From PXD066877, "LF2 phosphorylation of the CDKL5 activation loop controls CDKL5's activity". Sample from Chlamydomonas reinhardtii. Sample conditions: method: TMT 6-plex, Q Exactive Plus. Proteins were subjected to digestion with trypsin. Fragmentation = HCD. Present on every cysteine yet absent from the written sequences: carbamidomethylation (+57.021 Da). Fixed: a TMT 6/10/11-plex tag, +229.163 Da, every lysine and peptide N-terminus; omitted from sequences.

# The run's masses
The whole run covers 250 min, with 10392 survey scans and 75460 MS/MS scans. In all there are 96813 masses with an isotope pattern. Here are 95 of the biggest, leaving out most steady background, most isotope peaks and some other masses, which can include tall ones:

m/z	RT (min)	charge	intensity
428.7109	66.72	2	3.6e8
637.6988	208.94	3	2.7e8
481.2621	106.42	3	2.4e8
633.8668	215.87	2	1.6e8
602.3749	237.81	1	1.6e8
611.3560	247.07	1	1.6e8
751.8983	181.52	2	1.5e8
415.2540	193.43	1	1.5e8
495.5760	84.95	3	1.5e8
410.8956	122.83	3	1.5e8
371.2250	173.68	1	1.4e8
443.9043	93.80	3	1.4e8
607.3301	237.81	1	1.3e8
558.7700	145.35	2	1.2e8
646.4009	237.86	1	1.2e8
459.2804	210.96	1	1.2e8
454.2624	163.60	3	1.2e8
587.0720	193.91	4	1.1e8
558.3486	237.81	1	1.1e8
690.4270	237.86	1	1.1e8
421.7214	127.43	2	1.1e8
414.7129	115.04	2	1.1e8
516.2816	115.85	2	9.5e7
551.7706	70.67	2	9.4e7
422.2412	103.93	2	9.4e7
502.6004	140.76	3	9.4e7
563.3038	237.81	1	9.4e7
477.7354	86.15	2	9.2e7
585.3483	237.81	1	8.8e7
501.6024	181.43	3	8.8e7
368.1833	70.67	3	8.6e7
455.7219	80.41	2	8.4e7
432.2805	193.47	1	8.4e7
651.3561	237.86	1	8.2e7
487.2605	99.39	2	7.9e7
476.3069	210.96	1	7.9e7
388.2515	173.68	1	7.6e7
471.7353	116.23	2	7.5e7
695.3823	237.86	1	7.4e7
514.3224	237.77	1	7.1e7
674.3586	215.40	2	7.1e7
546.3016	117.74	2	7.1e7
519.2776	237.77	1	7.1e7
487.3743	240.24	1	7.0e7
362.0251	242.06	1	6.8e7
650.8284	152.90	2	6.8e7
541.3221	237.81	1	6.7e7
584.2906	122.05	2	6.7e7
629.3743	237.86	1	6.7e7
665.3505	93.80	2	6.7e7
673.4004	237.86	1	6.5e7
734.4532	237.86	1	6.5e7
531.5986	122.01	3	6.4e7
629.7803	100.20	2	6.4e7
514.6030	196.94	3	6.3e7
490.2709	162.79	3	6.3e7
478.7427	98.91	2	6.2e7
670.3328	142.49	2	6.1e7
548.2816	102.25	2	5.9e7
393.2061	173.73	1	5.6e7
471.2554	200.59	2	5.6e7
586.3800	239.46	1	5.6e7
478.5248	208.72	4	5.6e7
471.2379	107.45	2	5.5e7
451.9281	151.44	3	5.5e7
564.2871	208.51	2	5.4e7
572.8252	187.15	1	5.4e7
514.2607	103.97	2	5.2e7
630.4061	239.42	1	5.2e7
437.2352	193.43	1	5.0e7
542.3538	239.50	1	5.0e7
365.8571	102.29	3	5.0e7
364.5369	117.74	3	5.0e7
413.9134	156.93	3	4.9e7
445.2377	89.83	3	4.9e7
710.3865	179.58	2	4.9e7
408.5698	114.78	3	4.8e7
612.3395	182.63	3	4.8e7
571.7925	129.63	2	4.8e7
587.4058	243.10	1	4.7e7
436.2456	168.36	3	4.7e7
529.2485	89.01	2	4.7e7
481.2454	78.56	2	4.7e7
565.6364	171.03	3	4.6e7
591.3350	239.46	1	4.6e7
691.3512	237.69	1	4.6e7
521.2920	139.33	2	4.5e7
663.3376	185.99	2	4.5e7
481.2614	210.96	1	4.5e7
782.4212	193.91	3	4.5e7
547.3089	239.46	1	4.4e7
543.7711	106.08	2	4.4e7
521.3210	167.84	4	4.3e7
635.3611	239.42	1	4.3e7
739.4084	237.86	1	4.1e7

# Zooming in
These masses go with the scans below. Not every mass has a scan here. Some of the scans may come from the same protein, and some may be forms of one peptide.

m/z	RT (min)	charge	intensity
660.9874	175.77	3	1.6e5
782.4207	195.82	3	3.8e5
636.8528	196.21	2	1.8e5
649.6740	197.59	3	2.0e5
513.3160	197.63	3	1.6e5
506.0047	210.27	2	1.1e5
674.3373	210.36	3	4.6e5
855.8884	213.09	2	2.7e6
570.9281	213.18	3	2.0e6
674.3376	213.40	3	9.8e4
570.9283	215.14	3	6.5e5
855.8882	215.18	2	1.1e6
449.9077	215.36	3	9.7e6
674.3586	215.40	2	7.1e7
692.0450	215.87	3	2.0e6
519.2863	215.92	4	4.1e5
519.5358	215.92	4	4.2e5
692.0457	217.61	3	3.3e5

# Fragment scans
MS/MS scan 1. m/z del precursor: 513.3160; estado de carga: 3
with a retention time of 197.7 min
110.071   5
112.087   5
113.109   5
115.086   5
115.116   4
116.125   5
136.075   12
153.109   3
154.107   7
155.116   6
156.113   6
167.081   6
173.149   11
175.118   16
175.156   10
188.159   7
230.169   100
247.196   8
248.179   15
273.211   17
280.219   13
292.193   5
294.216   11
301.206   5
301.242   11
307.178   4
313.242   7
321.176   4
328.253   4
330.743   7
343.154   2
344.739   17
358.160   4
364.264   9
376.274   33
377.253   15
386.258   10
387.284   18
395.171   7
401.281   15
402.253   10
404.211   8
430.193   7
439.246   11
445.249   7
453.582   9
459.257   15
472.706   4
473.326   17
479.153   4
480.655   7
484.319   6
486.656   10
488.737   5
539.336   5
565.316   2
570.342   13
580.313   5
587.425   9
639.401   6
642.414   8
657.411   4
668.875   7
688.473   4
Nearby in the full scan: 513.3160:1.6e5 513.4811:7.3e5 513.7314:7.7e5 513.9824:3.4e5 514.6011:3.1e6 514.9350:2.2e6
Top candidate: KTLPS[Phospho]PK
ID confidence: probable
From: Uncharacterized protein (CHLRE_06g261900v5, A8HXB8)
Annotated peaks: tag ion 230.17 | b1(2+) 294.22 | b2(2+) 344.74 | y1 376.27 | b3(2+) 401.28 | y2 473.33 | p-98(3+) 480.66 | b5-98(2+) 484.32 | b1 587.43 | y4-98 639.40 | b2 688.47

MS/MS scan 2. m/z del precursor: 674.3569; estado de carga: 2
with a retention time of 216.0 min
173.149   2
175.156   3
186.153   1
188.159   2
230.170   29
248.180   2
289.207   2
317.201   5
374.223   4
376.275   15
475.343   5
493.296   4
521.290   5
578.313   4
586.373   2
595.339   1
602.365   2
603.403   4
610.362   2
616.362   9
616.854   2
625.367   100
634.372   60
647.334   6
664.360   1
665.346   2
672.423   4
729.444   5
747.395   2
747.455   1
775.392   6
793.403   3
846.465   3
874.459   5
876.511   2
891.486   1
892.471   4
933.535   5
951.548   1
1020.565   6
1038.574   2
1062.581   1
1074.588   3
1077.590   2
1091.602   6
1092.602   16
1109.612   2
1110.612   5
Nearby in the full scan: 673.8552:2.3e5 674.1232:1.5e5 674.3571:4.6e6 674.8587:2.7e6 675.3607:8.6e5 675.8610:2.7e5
Top candidate: SGFGS[Phospho]QVK
ID confidence: secure
From: Uncharacterized protein (CHLRE_06g261900v5, A8HXB8)
Annotated peaks: tag ion 230.17 | a1 289.21 | b1 317.20 | b2 374.22 | y1 376.28 | y2 475.34 | a3 493.30 | b3 521.29 | b4 578.31 | y3-17 586.37 | y3 603.40 | p-98(2+) 625.37 | b5-98 647.33 | p-18(2+) 665.35 | y4-98 672.42 | y5-98 729.44 | b6-98 775.39 | b7-98 874.46 | y6-98 876.51 | y7-98 933.54

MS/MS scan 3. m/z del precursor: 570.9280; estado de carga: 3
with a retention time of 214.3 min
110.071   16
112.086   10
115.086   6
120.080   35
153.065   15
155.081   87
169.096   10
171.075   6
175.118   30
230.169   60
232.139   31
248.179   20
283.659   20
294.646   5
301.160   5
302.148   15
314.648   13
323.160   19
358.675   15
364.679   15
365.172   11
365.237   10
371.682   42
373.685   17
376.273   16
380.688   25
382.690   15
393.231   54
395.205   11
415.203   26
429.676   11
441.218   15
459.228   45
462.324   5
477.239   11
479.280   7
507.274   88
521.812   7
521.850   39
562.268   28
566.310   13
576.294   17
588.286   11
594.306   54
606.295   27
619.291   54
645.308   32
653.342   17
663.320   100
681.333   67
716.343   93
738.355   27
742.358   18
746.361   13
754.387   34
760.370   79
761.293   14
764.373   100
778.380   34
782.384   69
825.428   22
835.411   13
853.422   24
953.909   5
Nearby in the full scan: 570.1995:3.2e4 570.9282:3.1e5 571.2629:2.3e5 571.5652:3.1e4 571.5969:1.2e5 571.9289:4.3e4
Top candidate: YNSSTAPGFGTS[Phospho]GR
ID confidence: probable
Other possibilities: YNSSTAPGFGT[Phospho]SGR, outside chance
The fragments leave the site open.
From: Uncharacterized protein (CHLRE_06g261900v5, A8HXB8)
Annotated peaks (best match): Imm-R-17 112.09 | Imm-F 120.08 | internal PG 155.08 | internal AP 169.10 | y1 175.12 | tag ion 230.17 | y2 232.14 | y3-98 301.16 | internal PGF 302.15 | a1 365.24 | y8-98(2+) 380.69 | b1 393.23 | y8(2+) 429.68 | y5-98 459.23 | a2 479.28 | b2 507.27 | a3 566.31 | b3-18 576.29 | b3 594.31 | y6-98 606.30 | a4 653.34 | b4-18 663.32 | b4 681.33 | a5 754.39 | y8-98 760.37 | y7 761.29 | b5-18 764.37 | b5 782.38 | a6 825.43 | b6-18 835.41 | b6 853.42

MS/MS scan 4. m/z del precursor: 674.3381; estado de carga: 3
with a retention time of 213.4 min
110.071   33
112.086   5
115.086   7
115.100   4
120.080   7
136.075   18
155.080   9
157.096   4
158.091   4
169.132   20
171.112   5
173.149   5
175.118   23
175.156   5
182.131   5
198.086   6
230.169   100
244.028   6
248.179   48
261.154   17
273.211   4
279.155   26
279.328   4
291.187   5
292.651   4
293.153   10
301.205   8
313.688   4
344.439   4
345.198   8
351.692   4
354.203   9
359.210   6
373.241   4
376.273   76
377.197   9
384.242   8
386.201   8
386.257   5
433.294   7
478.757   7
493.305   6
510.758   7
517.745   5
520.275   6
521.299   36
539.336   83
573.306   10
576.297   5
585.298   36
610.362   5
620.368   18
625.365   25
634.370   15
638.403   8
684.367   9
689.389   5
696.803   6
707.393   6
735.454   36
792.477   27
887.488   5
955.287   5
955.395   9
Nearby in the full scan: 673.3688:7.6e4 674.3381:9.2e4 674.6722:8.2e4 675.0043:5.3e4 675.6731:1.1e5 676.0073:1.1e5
Top candidate: AM[Oxidation]HVSY[Phospho]SQGPVYK
ID confidence: favoured
Other possibilities: AM[Oxidation]HVS[Phospho]YSQGPVYK, outside chance; AM[Oxidation]HVSYS[Phospho]QGPVYK, outside chance
The fragments leave the site open.
From: Uncharacterized protein (CHLRE_06g261900v5, A8HXB8)
Annotated peaks (best match): Imm-H 110.07 | Imm-Y 136.08 | tag ion 230.17 | a1 273.21 | b3(2+) 293.15 | b1 301.21 | y1 376.27 | b5-18(2+) 377.20 | b2-64 384.24 | b5(2+) 386.20 | b3-64 521.30 | y2 539.34 | b3 585.30 | b4-64 620.37 | y3 638.40 | b4 684.37 | y4 735.45 | y5 792.48

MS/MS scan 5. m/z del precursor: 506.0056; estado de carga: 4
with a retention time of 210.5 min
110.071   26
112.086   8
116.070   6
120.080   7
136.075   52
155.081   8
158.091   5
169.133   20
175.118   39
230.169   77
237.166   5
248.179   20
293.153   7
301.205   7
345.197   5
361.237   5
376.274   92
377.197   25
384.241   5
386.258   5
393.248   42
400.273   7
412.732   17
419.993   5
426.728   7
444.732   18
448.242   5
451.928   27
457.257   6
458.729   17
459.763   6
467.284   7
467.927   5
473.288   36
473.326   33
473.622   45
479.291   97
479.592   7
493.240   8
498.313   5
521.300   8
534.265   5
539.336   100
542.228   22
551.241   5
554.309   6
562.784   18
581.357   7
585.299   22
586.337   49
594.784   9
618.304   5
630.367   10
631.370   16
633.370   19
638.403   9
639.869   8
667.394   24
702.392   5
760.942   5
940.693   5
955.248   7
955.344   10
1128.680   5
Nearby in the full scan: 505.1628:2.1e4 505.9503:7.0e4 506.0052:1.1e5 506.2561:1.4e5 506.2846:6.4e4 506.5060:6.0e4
Top candidate: AM[Oxidation]HVS[Phospho]YSQGPVYK
ID confidence: secure
From: Uncharacterized protein (CHLRE_06g261900v5, A8HXB8)
Annotated peaks: Imm-H 110.07 | Imm-Y 136.08 | tag ion 230.17 | b3(2+) 293.15 | b1 301.21 | y1 376.27 | b5-98(2+) 377.20 | b2-64 384.24 | b2 448.24 | b6-98(2+) 458.73 | b3-64 521.30 | y2 539.34 | b7-18(2+) 542.23 | b3 585.30 | b9-98(2+) 594.78 | y3 638.40

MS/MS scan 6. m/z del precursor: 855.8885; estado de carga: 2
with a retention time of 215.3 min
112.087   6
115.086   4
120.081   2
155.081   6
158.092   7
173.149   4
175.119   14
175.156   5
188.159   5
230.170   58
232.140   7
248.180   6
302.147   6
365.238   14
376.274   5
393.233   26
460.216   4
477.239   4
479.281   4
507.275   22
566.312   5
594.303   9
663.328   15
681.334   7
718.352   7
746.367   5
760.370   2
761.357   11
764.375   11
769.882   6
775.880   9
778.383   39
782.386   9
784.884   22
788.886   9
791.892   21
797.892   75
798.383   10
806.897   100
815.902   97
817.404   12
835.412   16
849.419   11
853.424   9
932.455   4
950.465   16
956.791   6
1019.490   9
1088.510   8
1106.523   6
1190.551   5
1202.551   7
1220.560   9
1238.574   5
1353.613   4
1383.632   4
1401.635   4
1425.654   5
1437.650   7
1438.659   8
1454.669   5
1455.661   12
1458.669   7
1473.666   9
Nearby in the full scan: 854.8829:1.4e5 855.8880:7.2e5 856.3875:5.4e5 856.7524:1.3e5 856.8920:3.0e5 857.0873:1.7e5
Same neutral mass as scan 3, in a different charge state. A modification may sit on another residue here, which would move the fragments between the two sites. Shared peaks include scan 3's b1, b2, b3, y1 and y2.
Top candidate: YNSS[Phospho]TAPGFGTSGR
ID confidence: secure
From: Uncharacterized protein (CHLRE_06g261900v5, A8HXB8)
Annotated peaks: Imm-R-17 112.09 | Imm-F 120.08 | internal PG 155.08 | y1-17 158.09 | y1 175.12 | tag ion 230.17 | y2 232.14 | y3-17 302.15 | a1 365.24 | b1 393.23 | y5-17 460.22 | y5 477.24 | a2 479.28 | b2 507.28 | a3 566.31 | b3 594.30 | b4-98 663.33 | y7 681.33 | y8-18 760.37 | y8-17 761.36 | b5-98 764.38 | y8 778.38 | p-98(2+) 806.90 | b6-98 835.41 | y9 849.42 | y10 950.47 | y11-98 1019.49 | y12-98 1106.52 | y13-98 1220.56

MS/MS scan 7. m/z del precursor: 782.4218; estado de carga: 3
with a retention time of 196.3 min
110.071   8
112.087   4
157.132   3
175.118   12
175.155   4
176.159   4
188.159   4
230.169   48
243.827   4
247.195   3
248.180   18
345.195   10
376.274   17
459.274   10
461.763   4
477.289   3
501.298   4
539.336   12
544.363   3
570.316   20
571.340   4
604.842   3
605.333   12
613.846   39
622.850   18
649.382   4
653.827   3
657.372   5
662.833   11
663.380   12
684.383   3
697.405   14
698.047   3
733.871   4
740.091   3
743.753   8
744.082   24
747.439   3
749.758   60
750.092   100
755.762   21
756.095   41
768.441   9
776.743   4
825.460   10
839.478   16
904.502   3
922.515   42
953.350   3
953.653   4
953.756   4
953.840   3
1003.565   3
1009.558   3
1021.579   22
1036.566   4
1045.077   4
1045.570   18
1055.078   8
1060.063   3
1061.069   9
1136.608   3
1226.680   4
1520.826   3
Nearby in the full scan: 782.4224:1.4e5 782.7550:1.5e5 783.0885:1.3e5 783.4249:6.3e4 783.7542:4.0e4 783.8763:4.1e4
Top candidate: DRS[Phospho]PSKDVPGAGTYK
ID confidence: secure
From: Uncharacterized protein (CHLRE_06g261900v5, A8HXB8)
Annotated peaks: Imm-R-17 112.09 | tag ion 230.17 | b1 345.20 | y1 376.27 | y7(2+) 461.76 | b2 501.30 | y2 539.34 | b3-98 570.32 | b7-98(2+) 613.85 | b7-18(2+) 653.83 | internal PSKD 657.37 | b7(2+) 662.83 | b8-98(2+) 663.38 | y4 697.41 | y10(2+) 747.44 | p-98(3+) 749.76 | p-98(3+) M+1 750.09 | y5 768.44 | p-17(3+) 776.74 | y6 825.46 | y12(2+) 839.48 | y7-18 904.50 | y7 922.52 | y8-18 1003.57 | y8 1021.58 | y9 1136.61 | b7-98 1226.68

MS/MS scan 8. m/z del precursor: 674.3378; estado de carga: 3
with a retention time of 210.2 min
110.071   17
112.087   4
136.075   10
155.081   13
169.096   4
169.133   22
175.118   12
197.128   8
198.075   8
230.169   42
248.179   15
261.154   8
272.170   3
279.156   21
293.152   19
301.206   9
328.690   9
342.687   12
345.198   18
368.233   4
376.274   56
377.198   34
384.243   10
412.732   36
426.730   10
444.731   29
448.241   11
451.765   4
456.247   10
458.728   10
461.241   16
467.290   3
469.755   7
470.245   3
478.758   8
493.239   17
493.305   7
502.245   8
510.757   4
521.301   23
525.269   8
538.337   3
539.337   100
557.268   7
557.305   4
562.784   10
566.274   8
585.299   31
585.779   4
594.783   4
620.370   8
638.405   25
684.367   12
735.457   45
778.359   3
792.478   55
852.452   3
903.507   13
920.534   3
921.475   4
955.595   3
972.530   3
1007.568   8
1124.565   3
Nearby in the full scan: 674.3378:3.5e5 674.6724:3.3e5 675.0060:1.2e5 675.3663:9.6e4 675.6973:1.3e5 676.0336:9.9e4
The same neutral mass as scan 5, at another charge and at about the same time. Shared peaks include that scan's b1, b2, b3, b3(2+), y1, y2 and y3.
Top candidate: AM[Oxidation]HVS[Phospho]YSQGPVYK
ID confidence: secure
From: Uncharacterized protein (CHLRE_06g261900v5, A8HXB8)
Annotated peaks: Imm-H 110.07 | Imm-Y 136.08 | internal GP 155.08 | internal PV-28 169.13 | internal PV 197.13 | tag ion 230.17 | b3(2+) 293.15 | b1 301.21 | b4(2+) 342.69 | y4(2+) 368.23 | y1 376.27 | b5-98(2+) 377.20 | b2-64 384.24 | b2 448.24 | b6-98(2+) 458.73 | b7-98(2+) 502.25 | b3-64 521.30 | y2 539.34 | a3 557.31 | b8-98(2+) 566.27 | b3 585.30 | b9-98(2+) 594.78 | b4-64 620.37 | y3 638.41 | b4 684.37 | y4 735.46 | y5 792.48 | y6-17 903.51 | y6 920.53 | y7 1007.57

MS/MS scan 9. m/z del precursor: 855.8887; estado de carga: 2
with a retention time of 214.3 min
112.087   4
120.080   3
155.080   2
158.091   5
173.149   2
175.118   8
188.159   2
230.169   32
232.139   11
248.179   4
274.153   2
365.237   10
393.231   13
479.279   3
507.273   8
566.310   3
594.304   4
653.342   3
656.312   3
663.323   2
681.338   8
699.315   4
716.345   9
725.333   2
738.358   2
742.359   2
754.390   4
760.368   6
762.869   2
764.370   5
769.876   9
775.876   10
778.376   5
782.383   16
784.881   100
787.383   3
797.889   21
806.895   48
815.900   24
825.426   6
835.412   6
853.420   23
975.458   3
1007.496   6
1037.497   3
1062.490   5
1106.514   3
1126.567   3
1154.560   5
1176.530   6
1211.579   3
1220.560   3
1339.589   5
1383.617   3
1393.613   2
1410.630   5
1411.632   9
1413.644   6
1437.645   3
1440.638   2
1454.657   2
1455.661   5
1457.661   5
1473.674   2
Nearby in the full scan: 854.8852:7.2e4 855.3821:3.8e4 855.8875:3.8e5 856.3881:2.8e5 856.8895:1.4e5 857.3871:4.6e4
Same precursor as scan 6. A modification may sit on another residue here, which would move the fragments between the two sites. Shared peaks include that scan's b1, b2, b3, y1 and y2.
Top candidate: YNSSTAPGFGTS[Phospho]GR
ID confidence: favoured
Other possibilities: YNSSTAPGFGT[Phospho]SGR, outside chance
The fragments leave the site open.
From: Uncharacterized protein (CHLRE_06g261900v5, A8HXB8)
Annotated peaks (best match): Imm-R-17 112.09 | Imm-F 120.08 | y1-17 158.09 | y1 175.12 | tag ion 230.17 | y2 232.14 | a1 365.24 | b1 393.23 | a2 479.28 | b2 507.27 | a3 566.31 | b3 594.30 | a4 653.34 | b4-18 663.32 | b4 681.34 | a5 754.39 | y8-98 760.37 | b5-18 764.37 | b5 782.38 | p-98(2+) 806.90 | a6 825.43 | b6-18 835.41 | b6 853.42 | b8 1007.50 | y12-98 1106.51 | a9 1126.57 | b9 1154.56 | b10 1211.58 | y13-98 1220.56

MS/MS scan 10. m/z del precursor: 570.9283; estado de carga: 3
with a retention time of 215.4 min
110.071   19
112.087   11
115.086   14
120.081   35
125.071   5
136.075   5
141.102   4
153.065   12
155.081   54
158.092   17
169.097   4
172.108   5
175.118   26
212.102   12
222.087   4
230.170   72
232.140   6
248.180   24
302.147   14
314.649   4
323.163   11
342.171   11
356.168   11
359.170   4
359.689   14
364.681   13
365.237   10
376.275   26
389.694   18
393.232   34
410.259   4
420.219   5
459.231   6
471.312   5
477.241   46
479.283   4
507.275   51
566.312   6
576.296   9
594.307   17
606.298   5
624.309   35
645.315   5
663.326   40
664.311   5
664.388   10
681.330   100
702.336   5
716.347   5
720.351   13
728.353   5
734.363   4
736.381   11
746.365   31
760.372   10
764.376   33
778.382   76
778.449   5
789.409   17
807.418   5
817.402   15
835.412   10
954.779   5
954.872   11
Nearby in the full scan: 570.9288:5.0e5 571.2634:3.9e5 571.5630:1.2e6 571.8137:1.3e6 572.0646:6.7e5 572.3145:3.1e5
Same neutral mass as scan 6, in a different charge state and at about the same time. The peaks in common include that scan's b1, b2, b3, y1, y2, y5, y7 and y8.
Top candidate: YNSS[Phospho]TAPGFGTSGR
ID confidence: probable
From: Uncharacterized protein (CHLRE_06g261900v5, A8HXB8)
Annotated peaks: Imm-R-17 112.09 | Imm-F 120.08 | Imm-Y 136.08 | internal AP-28 141.10 | internal PG 155.08 | y1-17 158.09 | internal AP 169.10 | y1 175.12 | tag ion 230.17 | y2 232.14 | y3-17 302.15 | internal PGFG 359.17 | a1 365.24 | y8(2+) 389.69 | b1 393.23 | y4 420.22 | y5-18 459.23 | y5 477.24 | a2 479.28 | b2 507.28 | a3 566.31 | b3-18 576.30 | b3 594.31 | y6-18 606.30 | y6 624.31 | b4-98 663.33 | y7 681.33 | y8-18 760.37 | b5-98 764.38 | y8 778.38 | b6-98 835.41

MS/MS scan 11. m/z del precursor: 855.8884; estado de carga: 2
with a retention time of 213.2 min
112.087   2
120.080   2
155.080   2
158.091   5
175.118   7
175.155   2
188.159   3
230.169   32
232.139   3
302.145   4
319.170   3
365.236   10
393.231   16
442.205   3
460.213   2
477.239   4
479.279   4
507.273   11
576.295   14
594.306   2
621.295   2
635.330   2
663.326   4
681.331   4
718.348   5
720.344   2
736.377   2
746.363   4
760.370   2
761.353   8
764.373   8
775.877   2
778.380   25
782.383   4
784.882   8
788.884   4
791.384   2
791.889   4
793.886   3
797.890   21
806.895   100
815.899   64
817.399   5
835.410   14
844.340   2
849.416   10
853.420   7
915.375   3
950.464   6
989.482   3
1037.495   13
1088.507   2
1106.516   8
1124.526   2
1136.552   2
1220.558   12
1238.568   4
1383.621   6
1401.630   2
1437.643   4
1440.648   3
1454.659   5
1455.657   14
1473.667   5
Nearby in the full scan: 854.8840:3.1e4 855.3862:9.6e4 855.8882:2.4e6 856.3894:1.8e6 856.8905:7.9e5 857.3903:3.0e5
Same neutral mass as scan 3, in a different charge state. A modification may sit on another residue here, which would move the fragments between the two sites. Recurring here: that scan's b1, b2, y1 and y2.
Top candidate: YNS[Phospho]STAPGFGTSGR
ID confidence: probable
Other possibilities: YNSS[Phospho]TAPGFGTSGR, outside chance
The fragments leave the site open.
From: Uncharacterized protein (CHLRE_06g261900v5, A8HXB8)
Annotated peaks (best match): Imm-R-17 112.09 | Imm-F 120.08 | internal PG 155.08 | y1-17 158.09 | y1 175.12 | tag ion 230.17 | y2 232.14 | y3-17 302.15 | y3 319.17 | a1 365.24 | b1 393.23 | y5-17 460.21 | y5 477.24 | a2 479.28 | b2 507.27 | b3-98 576.30 | b4-98 663.33 | y7 681.33 | y8-18 760.37 | y8-17 761.35 | b5-98 764.37 | y8 778.38 | p-98(2+) 806.90 | b6-98 835.41 | b5-18 844.34 | y9 849.42 | b6-18 915.38 | y10 950.46 | b8-98 989.48 | y11 1037.50 | y12-98 1106.52 | b9-98 1136.55 | y13-98 1220.56

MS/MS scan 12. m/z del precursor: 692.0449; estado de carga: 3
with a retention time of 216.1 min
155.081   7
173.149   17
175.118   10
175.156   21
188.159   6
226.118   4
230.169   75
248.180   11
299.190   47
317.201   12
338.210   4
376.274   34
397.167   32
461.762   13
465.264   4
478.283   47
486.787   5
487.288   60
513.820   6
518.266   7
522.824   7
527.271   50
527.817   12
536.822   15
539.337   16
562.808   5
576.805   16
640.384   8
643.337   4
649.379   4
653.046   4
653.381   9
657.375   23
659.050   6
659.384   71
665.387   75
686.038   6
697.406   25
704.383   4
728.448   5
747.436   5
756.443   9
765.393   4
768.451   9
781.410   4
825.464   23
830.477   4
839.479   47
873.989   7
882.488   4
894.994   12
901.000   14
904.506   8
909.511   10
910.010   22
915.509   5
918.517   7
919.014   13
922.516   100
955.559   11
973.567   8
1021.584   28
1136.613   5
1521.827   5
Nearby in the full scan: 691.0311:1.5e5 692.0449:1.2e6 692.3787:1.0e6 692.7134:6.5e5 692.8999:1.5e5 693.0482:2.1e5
Compared with scan 7, this peptide measures about 271.13 Da lighter. The peaks in common include scan 7's y4, y6, y7, y7(2+), y8, y9, y10(2+) and y12(2+). Moved by the same mass, divided by the ion's charge: that scan's b7(2+) to 527.27 (b5(2+) here).
Top candidate: S[Phospho]PSKDVPGAGTYK
ID confidence: probable
From: Uncharacterized protein (CHLRE_06g261900v5, A8HXB8)
Annotated peaks: internal PG 155.08 | internal PGA 226.12 | tag ion 230.17 | y1 376.27 | b1 397.17 | y7(2+) 461.76 | b5-98(2+) 478.28 | b5-18(2+) 518.27 | b5(2+) 527.27 | b6-98(2+) 527.82 | y2 539.34 | b6(2+) 576.81 | y3 640.38 | internal PSKD 657.38 | p-98(3+) 659.38 | p-18(3+) 686.04 | y4 697.41 | y10(2+) 747.44 | internal PSKDV 756.44 | y6 825.46 | y12-18(2+) 830.48 | y12(2+) 839.48 | y7-18 904.51 | y7 922.52 | b5-98 955.56 | y8 1021.58 | y9 1136.61

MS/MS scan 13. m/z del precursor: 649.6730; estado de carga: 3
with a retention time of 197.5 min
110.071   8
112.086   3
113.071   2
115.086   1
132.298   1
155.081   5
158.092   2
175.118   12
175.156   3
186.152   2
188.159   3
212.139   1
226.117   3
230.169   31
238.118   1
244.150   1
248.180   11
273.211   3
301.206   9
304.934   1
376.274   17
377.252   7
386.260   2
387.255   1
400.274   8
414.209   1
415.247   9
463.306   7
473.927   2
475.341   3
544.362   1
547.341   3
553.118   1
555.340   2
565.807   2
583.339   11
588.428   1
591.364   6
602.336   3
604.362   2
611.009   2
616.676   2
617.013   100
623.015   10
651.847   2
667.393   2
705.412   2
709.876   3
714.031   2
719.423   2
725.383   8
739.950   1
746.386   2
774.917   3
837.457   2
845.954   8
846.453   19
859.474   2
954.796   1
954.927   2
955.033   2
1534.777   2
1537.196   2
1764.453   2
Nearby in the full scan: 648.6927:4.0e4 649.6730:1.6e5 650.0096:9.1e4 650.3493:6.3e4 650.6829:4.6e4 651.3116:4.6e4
Top candidate: AVFGTAT[Phospho]RDQQSK
ID confidence: probable
Other possibilities: AVFGT[Phospho]ATRDQQSK, outside chance
The fragments leave the site open.
From: Uncharacterized protein (CHLRE_06g261900v5, A8HXB8)
Annotated peaks (best match): Imm-R-17 112.09 | tag ion 230.17 | a1 273.21 | b1 301.21 | y1 376.27 | b2 400.27 | y2 463.31 | b3 547.34 | b9-98(2+) 565.81 | y3 591.36 | b4 604.36 | p-98(3+) 617.01 | y10-98(2+) 651.85 | b5 705.41 | y4 719.42 | y11-98(2+) 725.38 | y12-98(2+) 774.92

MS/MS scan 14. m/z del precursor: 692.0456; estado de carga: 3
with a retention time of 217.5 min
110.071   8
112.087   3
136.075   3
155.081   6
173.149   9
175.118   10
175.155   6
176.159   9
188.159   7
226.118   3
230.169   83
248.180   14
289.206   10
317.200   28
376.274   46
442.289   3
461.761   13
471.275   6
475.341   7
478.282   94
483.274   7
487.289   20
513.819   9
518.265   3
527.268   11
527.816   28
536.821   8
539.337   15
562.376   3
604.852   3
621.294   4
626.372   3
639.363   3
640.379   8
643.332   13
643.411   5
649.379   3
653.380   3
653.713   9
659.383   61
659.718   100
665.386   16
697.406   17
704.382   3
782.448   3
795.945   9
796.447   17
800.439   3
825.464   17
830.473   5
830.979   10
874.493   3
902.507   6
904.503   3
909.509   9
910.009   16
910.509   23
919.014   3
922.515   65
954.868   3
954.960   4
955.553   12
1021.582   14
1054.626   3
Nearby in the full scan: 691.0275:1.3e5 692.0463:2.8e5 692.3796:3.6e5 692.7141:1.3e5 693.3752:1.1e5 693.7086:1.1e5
The same precursor as scan 12. A modification may sit on another residue here, which would move the fragments between the two sites. Recurring here: that scan's y1, y2, y3, y4, y6, y7, y7(2+) and y8.
Top candidate: SPS[Phospho]KDVPGAGTYK
ID confidence: secure
From: Uncharacterized protein (CHLRE_06g261900v5, A8HXB8)
Annotated peaks: Imm-Y 136.08 | internal PG 155.08 | internal PGA 226.12 | tag ion 230.17 | a1 289.21 | b1 317.20 | y1 376.27 | y7(2+) 461.76 | b5-98(2+) 478.28 | b3-98 483.27 | b5-18(2+) 518.27 | b5(2+) 527.27 | b6-98(2+) 527.82 | y2 539.34 | b8-98(2+) 604.85 | y3 640.38 | p-98(3+) 659.38 | p-98(3+) M+1 659.72 | y4 697.41 | y6 825.46 | y12-98(2+) 830.47 | y12-98(2+) M+1 830.98 | y7-18 904.50 | y7 922.52 | b5-98 955.55 | y8 1021.58 | b6-98 1054.63

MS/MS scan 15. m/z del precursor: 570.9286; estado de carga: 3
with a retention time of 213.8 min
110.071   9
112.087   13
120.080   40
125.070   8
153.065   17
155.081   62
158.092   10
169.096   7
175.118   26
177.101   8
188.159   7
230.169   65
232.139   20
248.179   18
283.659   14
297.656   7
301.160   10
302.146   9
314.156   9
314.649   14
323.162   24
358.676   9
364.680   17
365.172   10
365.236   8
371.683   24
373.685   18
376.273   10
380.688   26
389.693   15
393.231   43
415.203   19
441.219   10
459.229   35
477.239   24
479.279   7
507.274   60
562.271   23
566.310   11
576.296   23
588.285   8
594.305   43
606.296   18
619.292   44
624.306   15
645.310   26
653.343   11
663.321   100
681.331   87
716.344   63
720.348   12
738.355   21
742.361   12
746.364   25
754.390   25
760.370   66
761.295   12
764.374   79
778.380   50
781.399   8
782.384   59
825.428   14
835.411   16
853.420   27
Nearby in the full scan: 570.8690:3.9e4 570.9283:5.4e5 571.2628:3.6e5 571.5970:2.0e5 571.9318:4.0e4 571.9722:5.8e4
Same precursor as scan 10, but 2 min earlier. A modification may sit on another residue here, which would move the fragments between the two sites. Recurring here: that scan's b1, b2, b3, y1 and y2.
Top candidate: YNSSTAPGFGTS[Phospho]GR
ID confidence: favoured
Other possibilities: YNSSTAPGFGT[Phospho]SGR, outside chance; YNSS[Phospho]TAPGFGTSGR, outside chance
The fragments leave the site open.
From: Uncharacterized protein (CHLRE_06g261900v5, A8HXB8)
Annotated peaks (best match): Imm-R-17 112.09 | Imm-F 120.08 | internal PG 155.08 | y1-17 158.09 | internal AP 169.10 | y1 175.12 | tag ion 230.17 | y2 232.14 | y3-98 301.16 | internal PGF 302.15 | a1 365.24 | y8-98(2+) 380.69 | b1 393.23 | y5-98 459.23 | a2 479.28 | b2 507.27 | a3 566.31 | b3-18 576.30 | b3 594.31 | y6-98 606.30 | a4 653.34 | b4-18 663.32 | b4 681.33 | a5 754.39 | y8-98 760.37 | y7 761.30 | b5-18 764.37 | b5 782.38 | a6 825.43 | b6-18 835.41 | b6 853.42

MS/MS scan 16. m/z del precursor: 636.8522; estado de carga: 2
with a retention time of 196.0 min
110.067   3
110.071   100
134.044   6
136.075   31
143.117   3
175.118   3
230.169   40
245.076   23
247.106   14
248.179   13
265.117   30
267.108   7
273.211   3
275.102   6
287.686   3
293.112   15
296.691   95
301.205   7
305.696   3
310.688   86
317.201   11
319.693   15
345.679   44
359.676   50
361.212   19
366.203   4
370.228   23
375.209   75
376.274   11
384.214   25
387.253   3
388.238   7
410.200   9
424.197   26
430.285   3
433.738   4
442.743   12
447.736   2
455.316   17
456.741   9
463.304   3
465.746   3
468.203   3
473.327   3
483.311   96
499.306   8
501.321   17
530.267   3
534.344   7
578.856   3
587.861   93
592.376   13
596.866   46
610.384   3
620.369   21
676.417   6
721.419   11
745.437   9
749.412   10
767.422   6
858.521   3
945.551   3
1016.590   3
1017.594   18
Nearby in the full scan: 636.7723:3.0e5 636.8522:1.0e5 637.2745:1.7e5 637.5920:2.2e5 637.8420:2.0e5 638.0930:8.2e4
Top candidate: SIS[Phospho]AAASK
ID confidence: probable
From: EF-hand domain-containing protein (CHLRE_13g604050v5, A0A2K3D1D4)
Annotated peaks: tag ion 230.17 | b1 317.20 | y1 376.27 | b2 430.29 | y2 463.30 | b3-98 499.31 | y3 534.34 | p-98(2+) 587.86 | y5 676.42 | y6-98 745.44 | y7-98 858.52

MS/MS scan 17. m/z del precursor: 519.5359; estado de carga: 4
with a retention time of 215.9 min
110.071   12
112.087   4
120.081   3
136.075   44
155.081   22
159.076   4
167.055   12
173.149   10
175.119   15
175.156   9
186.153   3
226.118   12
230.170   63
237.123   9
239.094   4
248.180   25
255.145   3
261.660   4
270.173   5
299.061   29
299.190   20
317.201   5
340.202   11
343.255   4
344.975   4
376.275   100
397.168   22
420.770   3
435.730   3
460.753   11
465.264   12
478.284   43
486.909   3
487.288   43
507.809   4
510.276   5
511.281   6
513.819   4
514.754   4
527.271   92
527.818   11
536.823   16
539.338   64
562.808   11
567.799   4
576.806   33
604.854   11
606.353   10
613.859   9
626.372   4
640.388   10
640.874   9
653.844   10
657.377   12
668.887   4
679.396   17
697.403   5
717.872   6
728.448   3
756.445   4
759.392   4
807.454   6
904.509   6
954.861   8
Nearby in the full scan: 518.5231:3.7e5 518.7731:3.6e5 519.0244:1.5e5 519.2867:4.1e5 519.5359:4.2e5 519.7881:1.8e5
Top candidate: S[Phospho]PSKDVPGAGTYK via the M+1 peak
ID confidence: probable
From: Uncharacterized protein (CHLRE_06g261900v5, A8HXB8)
Annotated peaks: Imm-Y 136.08 | internal PG 155.08 | internal GT 159.08 | internal PGA 226.12 | tag ion 230.17 | y2-17(2+) 261.66 | y2(2+) 270.17 | y4-18(2+) 340.20 | y1 376.28 | b1 397.17 | b4-98(2+) 420.77 | b4-18(2+) 460.75 | b5-98(2+) 478.28 | b5(2+) 527.27 | b6-98(2+) 527.82 | y2 539.34 | b6-18(2+) 567.80 | b6(2+) 576.81 | b8-98(2+) 604.85 | y3 640.39 | b8(2+) 653.84 | internal PSKD 657.38 | b10-98(2+) 668.89 | y4-18 679.40 | y4 697.40 | b10(2+) 717.87 | internal PSKDV 756.45 | b11-18(2+) 759.39 | y6-18 807.45 | y7-18 904.51

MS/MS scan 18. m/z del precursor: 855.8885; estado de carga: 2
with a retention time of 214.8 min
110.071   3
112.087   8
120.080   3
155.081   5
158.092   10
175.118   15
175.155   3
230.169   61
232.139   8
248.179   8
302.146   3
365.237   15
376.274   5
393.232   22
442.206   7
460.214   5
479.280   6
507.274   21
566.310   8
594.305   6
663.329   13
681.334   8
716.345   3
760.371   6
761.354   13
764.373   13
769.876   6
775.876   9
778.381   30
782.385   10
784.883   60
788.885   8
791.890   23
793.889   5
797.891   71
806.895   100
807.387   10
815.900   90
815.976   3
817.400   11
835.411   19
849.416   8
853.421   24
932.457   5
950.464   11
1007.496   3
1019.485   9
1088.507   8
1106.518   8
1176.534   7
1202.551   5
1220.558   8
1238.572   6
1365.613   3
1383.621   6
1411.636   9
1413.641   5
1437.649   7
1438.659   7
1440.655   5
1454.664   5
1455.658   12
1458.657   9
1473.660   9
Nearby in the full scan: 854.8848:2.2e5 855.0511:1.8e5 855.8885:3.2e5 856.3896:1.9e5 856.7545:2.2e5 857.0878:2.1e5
Same precursor as scan 6. Shared peaks include that scan's b2, b3, y1, y2, y7, y8, y9 and y10.
Top candidate: YNSS[Phospho]TAPGFGTSGR
ID confidence: probable
From: Uncharacterized protein (CHLRE_06g261900v5, A8HXB8)
Annotated peaks: Imm-R-17 112.09 | Imm-F 120.08 | internal PG 155.08 | y1-17 158.09 | y1 175.12 | tag ion 230.17 | y2 232.14 | y3-17 302.15 | a1 365.24 | b1 393.23 | y5-17 460.21 | a2 479.28 | b2 507.27 | a3 566.31 | b3 594.31 | b4-98 663.33 | y7 681.33 | y8-18 760.37 | y8-17 761.35 | b5-98 764.37 | y8 778.38 | p-98(2+) 806.90 | b6-98 835.41 | y9 849.42 | b7-98 932.46 | y10 950.46 | y11-98 1019.49 | y12-98 1106.52 | y13-98 1220.56

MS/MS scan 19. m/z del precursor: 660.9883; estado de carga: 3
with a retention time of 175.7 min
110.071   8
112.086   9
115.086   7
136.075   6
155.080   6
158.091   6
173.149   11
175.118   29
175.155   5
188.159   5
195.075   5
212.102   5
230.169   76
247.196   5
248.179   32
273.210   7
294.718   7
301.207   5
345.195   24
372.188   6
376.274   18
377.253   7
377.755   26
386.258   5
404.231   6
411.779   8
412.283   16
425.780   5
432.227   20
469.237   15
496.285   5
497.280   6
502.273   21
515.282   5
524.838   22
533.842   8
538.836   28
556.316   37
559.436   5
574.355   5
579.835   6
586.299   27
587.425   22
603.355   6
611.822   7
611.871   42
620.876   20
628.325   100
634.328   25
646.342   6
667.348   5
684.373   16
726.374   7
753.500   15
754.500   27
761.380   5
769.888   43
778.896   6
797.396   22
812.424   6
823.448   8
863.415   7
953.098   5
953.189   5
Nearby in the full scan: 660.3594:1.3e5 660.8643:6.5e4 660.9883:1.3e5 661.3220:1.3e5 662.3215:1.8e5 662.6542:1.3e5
Top candidate: DSPGPNT[Phospho]YRQPGGIGR
ID confidence: secure
From: Uncharacterized protein (CHLRE_06g261900v5, A8HXB8)
Annotated peaks: Imm-R-17 112.09 | Imm-Y 136.08 | y1-17 158.09 | y1 175.12 | internal PGG 212.10 | tag ion 230.17 | b1 345.20 | a2 404.23 | b2 432.23 | y9(2+) 502.27 | y6 556.32 | b4 586.30 | p-98(3+) 628.33 | y7-17 667.35 | y7 684.37 | y14-98(2+) 726.37 | b6 797.40 | y8-17 823.45

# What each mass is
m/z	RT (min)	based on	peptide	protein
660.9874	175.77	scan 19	DSPGPNT[Phospho]YRQPGGIGR	Uncharacterized protein (A8HXB8)
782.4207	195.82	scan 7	DRS[Phospho]PSKDVPGAGTYK	Uncharacterized protein (A8HXB8)
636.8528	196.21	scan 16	SIS[Phospho]AAASK	EF-hand domain-containing protein (A0A2K3D1D4)
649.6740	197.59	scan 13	AVFGTAT[Phospho]RDQQSK (site uncertain)	Uncharacterized protein (A8HXB8)
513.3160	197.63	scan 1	KTLPS[Phospho]PK	Uncharacterized protein (A8HXB8)
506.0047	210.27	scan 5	AM[Oxidation]HVS[Phospho]YSQGPVYK	Uncharacterized protein (A8HXB8)
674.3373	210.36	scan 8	AM[Oxidation]HVS[Phospho]YSQGPVYK	Uncharacterized protein (A8HXB8)
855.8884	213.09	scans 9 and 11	YNS[Phospho]STAPGFGTSGR (site uncertain)	Uncharacterized protein (A8HXB8)
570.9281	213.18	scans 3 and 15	YNSSTAPGFGTS[Phospho]GR (site uncertain)	Uncharacterized protein (A8HXB8)
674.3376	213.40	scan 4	AM[Oxidation]HVSY[Phospho]SQGPVYK (site uncertain)	Uncharacterized protein (A8HXB8)
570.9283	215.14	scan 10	YNSS[Phospho]TAPGFGTSGR	Uncharacterized protein (A8HXB8)
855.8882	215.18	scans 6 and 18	YNSS[Phospho]TAPGFGTSGR	Uncharacterized protein (A8HXB8)
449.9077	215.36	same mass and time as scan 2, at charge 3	SGFGS[Phospho]QVK	Uncharacterized protein (A8HXB8)
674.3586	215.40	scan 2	SGFGS[Phospho]QVK	Uncharacterized protein (A8HXB8)
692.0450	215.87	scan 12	S[Phospho]PSKDVPGAGTYK	Uncharacterized protein (A8HXB8)
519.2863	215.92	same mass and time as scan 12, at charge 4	S[Phospho]PSKDVPGAGTYK	Uncharacterized protein (A8HXB8)
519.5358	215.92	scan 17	S[Phospho]PSKDVPGAGTYK via the M+1 peak	Uncharacterized protein (A8HXB8)
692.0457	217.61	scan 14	SPS[Phospho]KDVPGAGTYK	Uncharacterized protein (A8HXB8)

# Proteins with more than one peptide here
- Scans 1, 2, 3, 4, 5, 6, 7, 8, 9, 10, 11, 12, 13, 14, 15, 17, 18 and 19: 8 peptides of Uncharacterized protein (CHLRE_06g261900v5, A8HXB8). These scans cover residues 13-20, 51-63, 76-89, 123-135, 150-165, 187-201 and 215-221 of its 297 residues.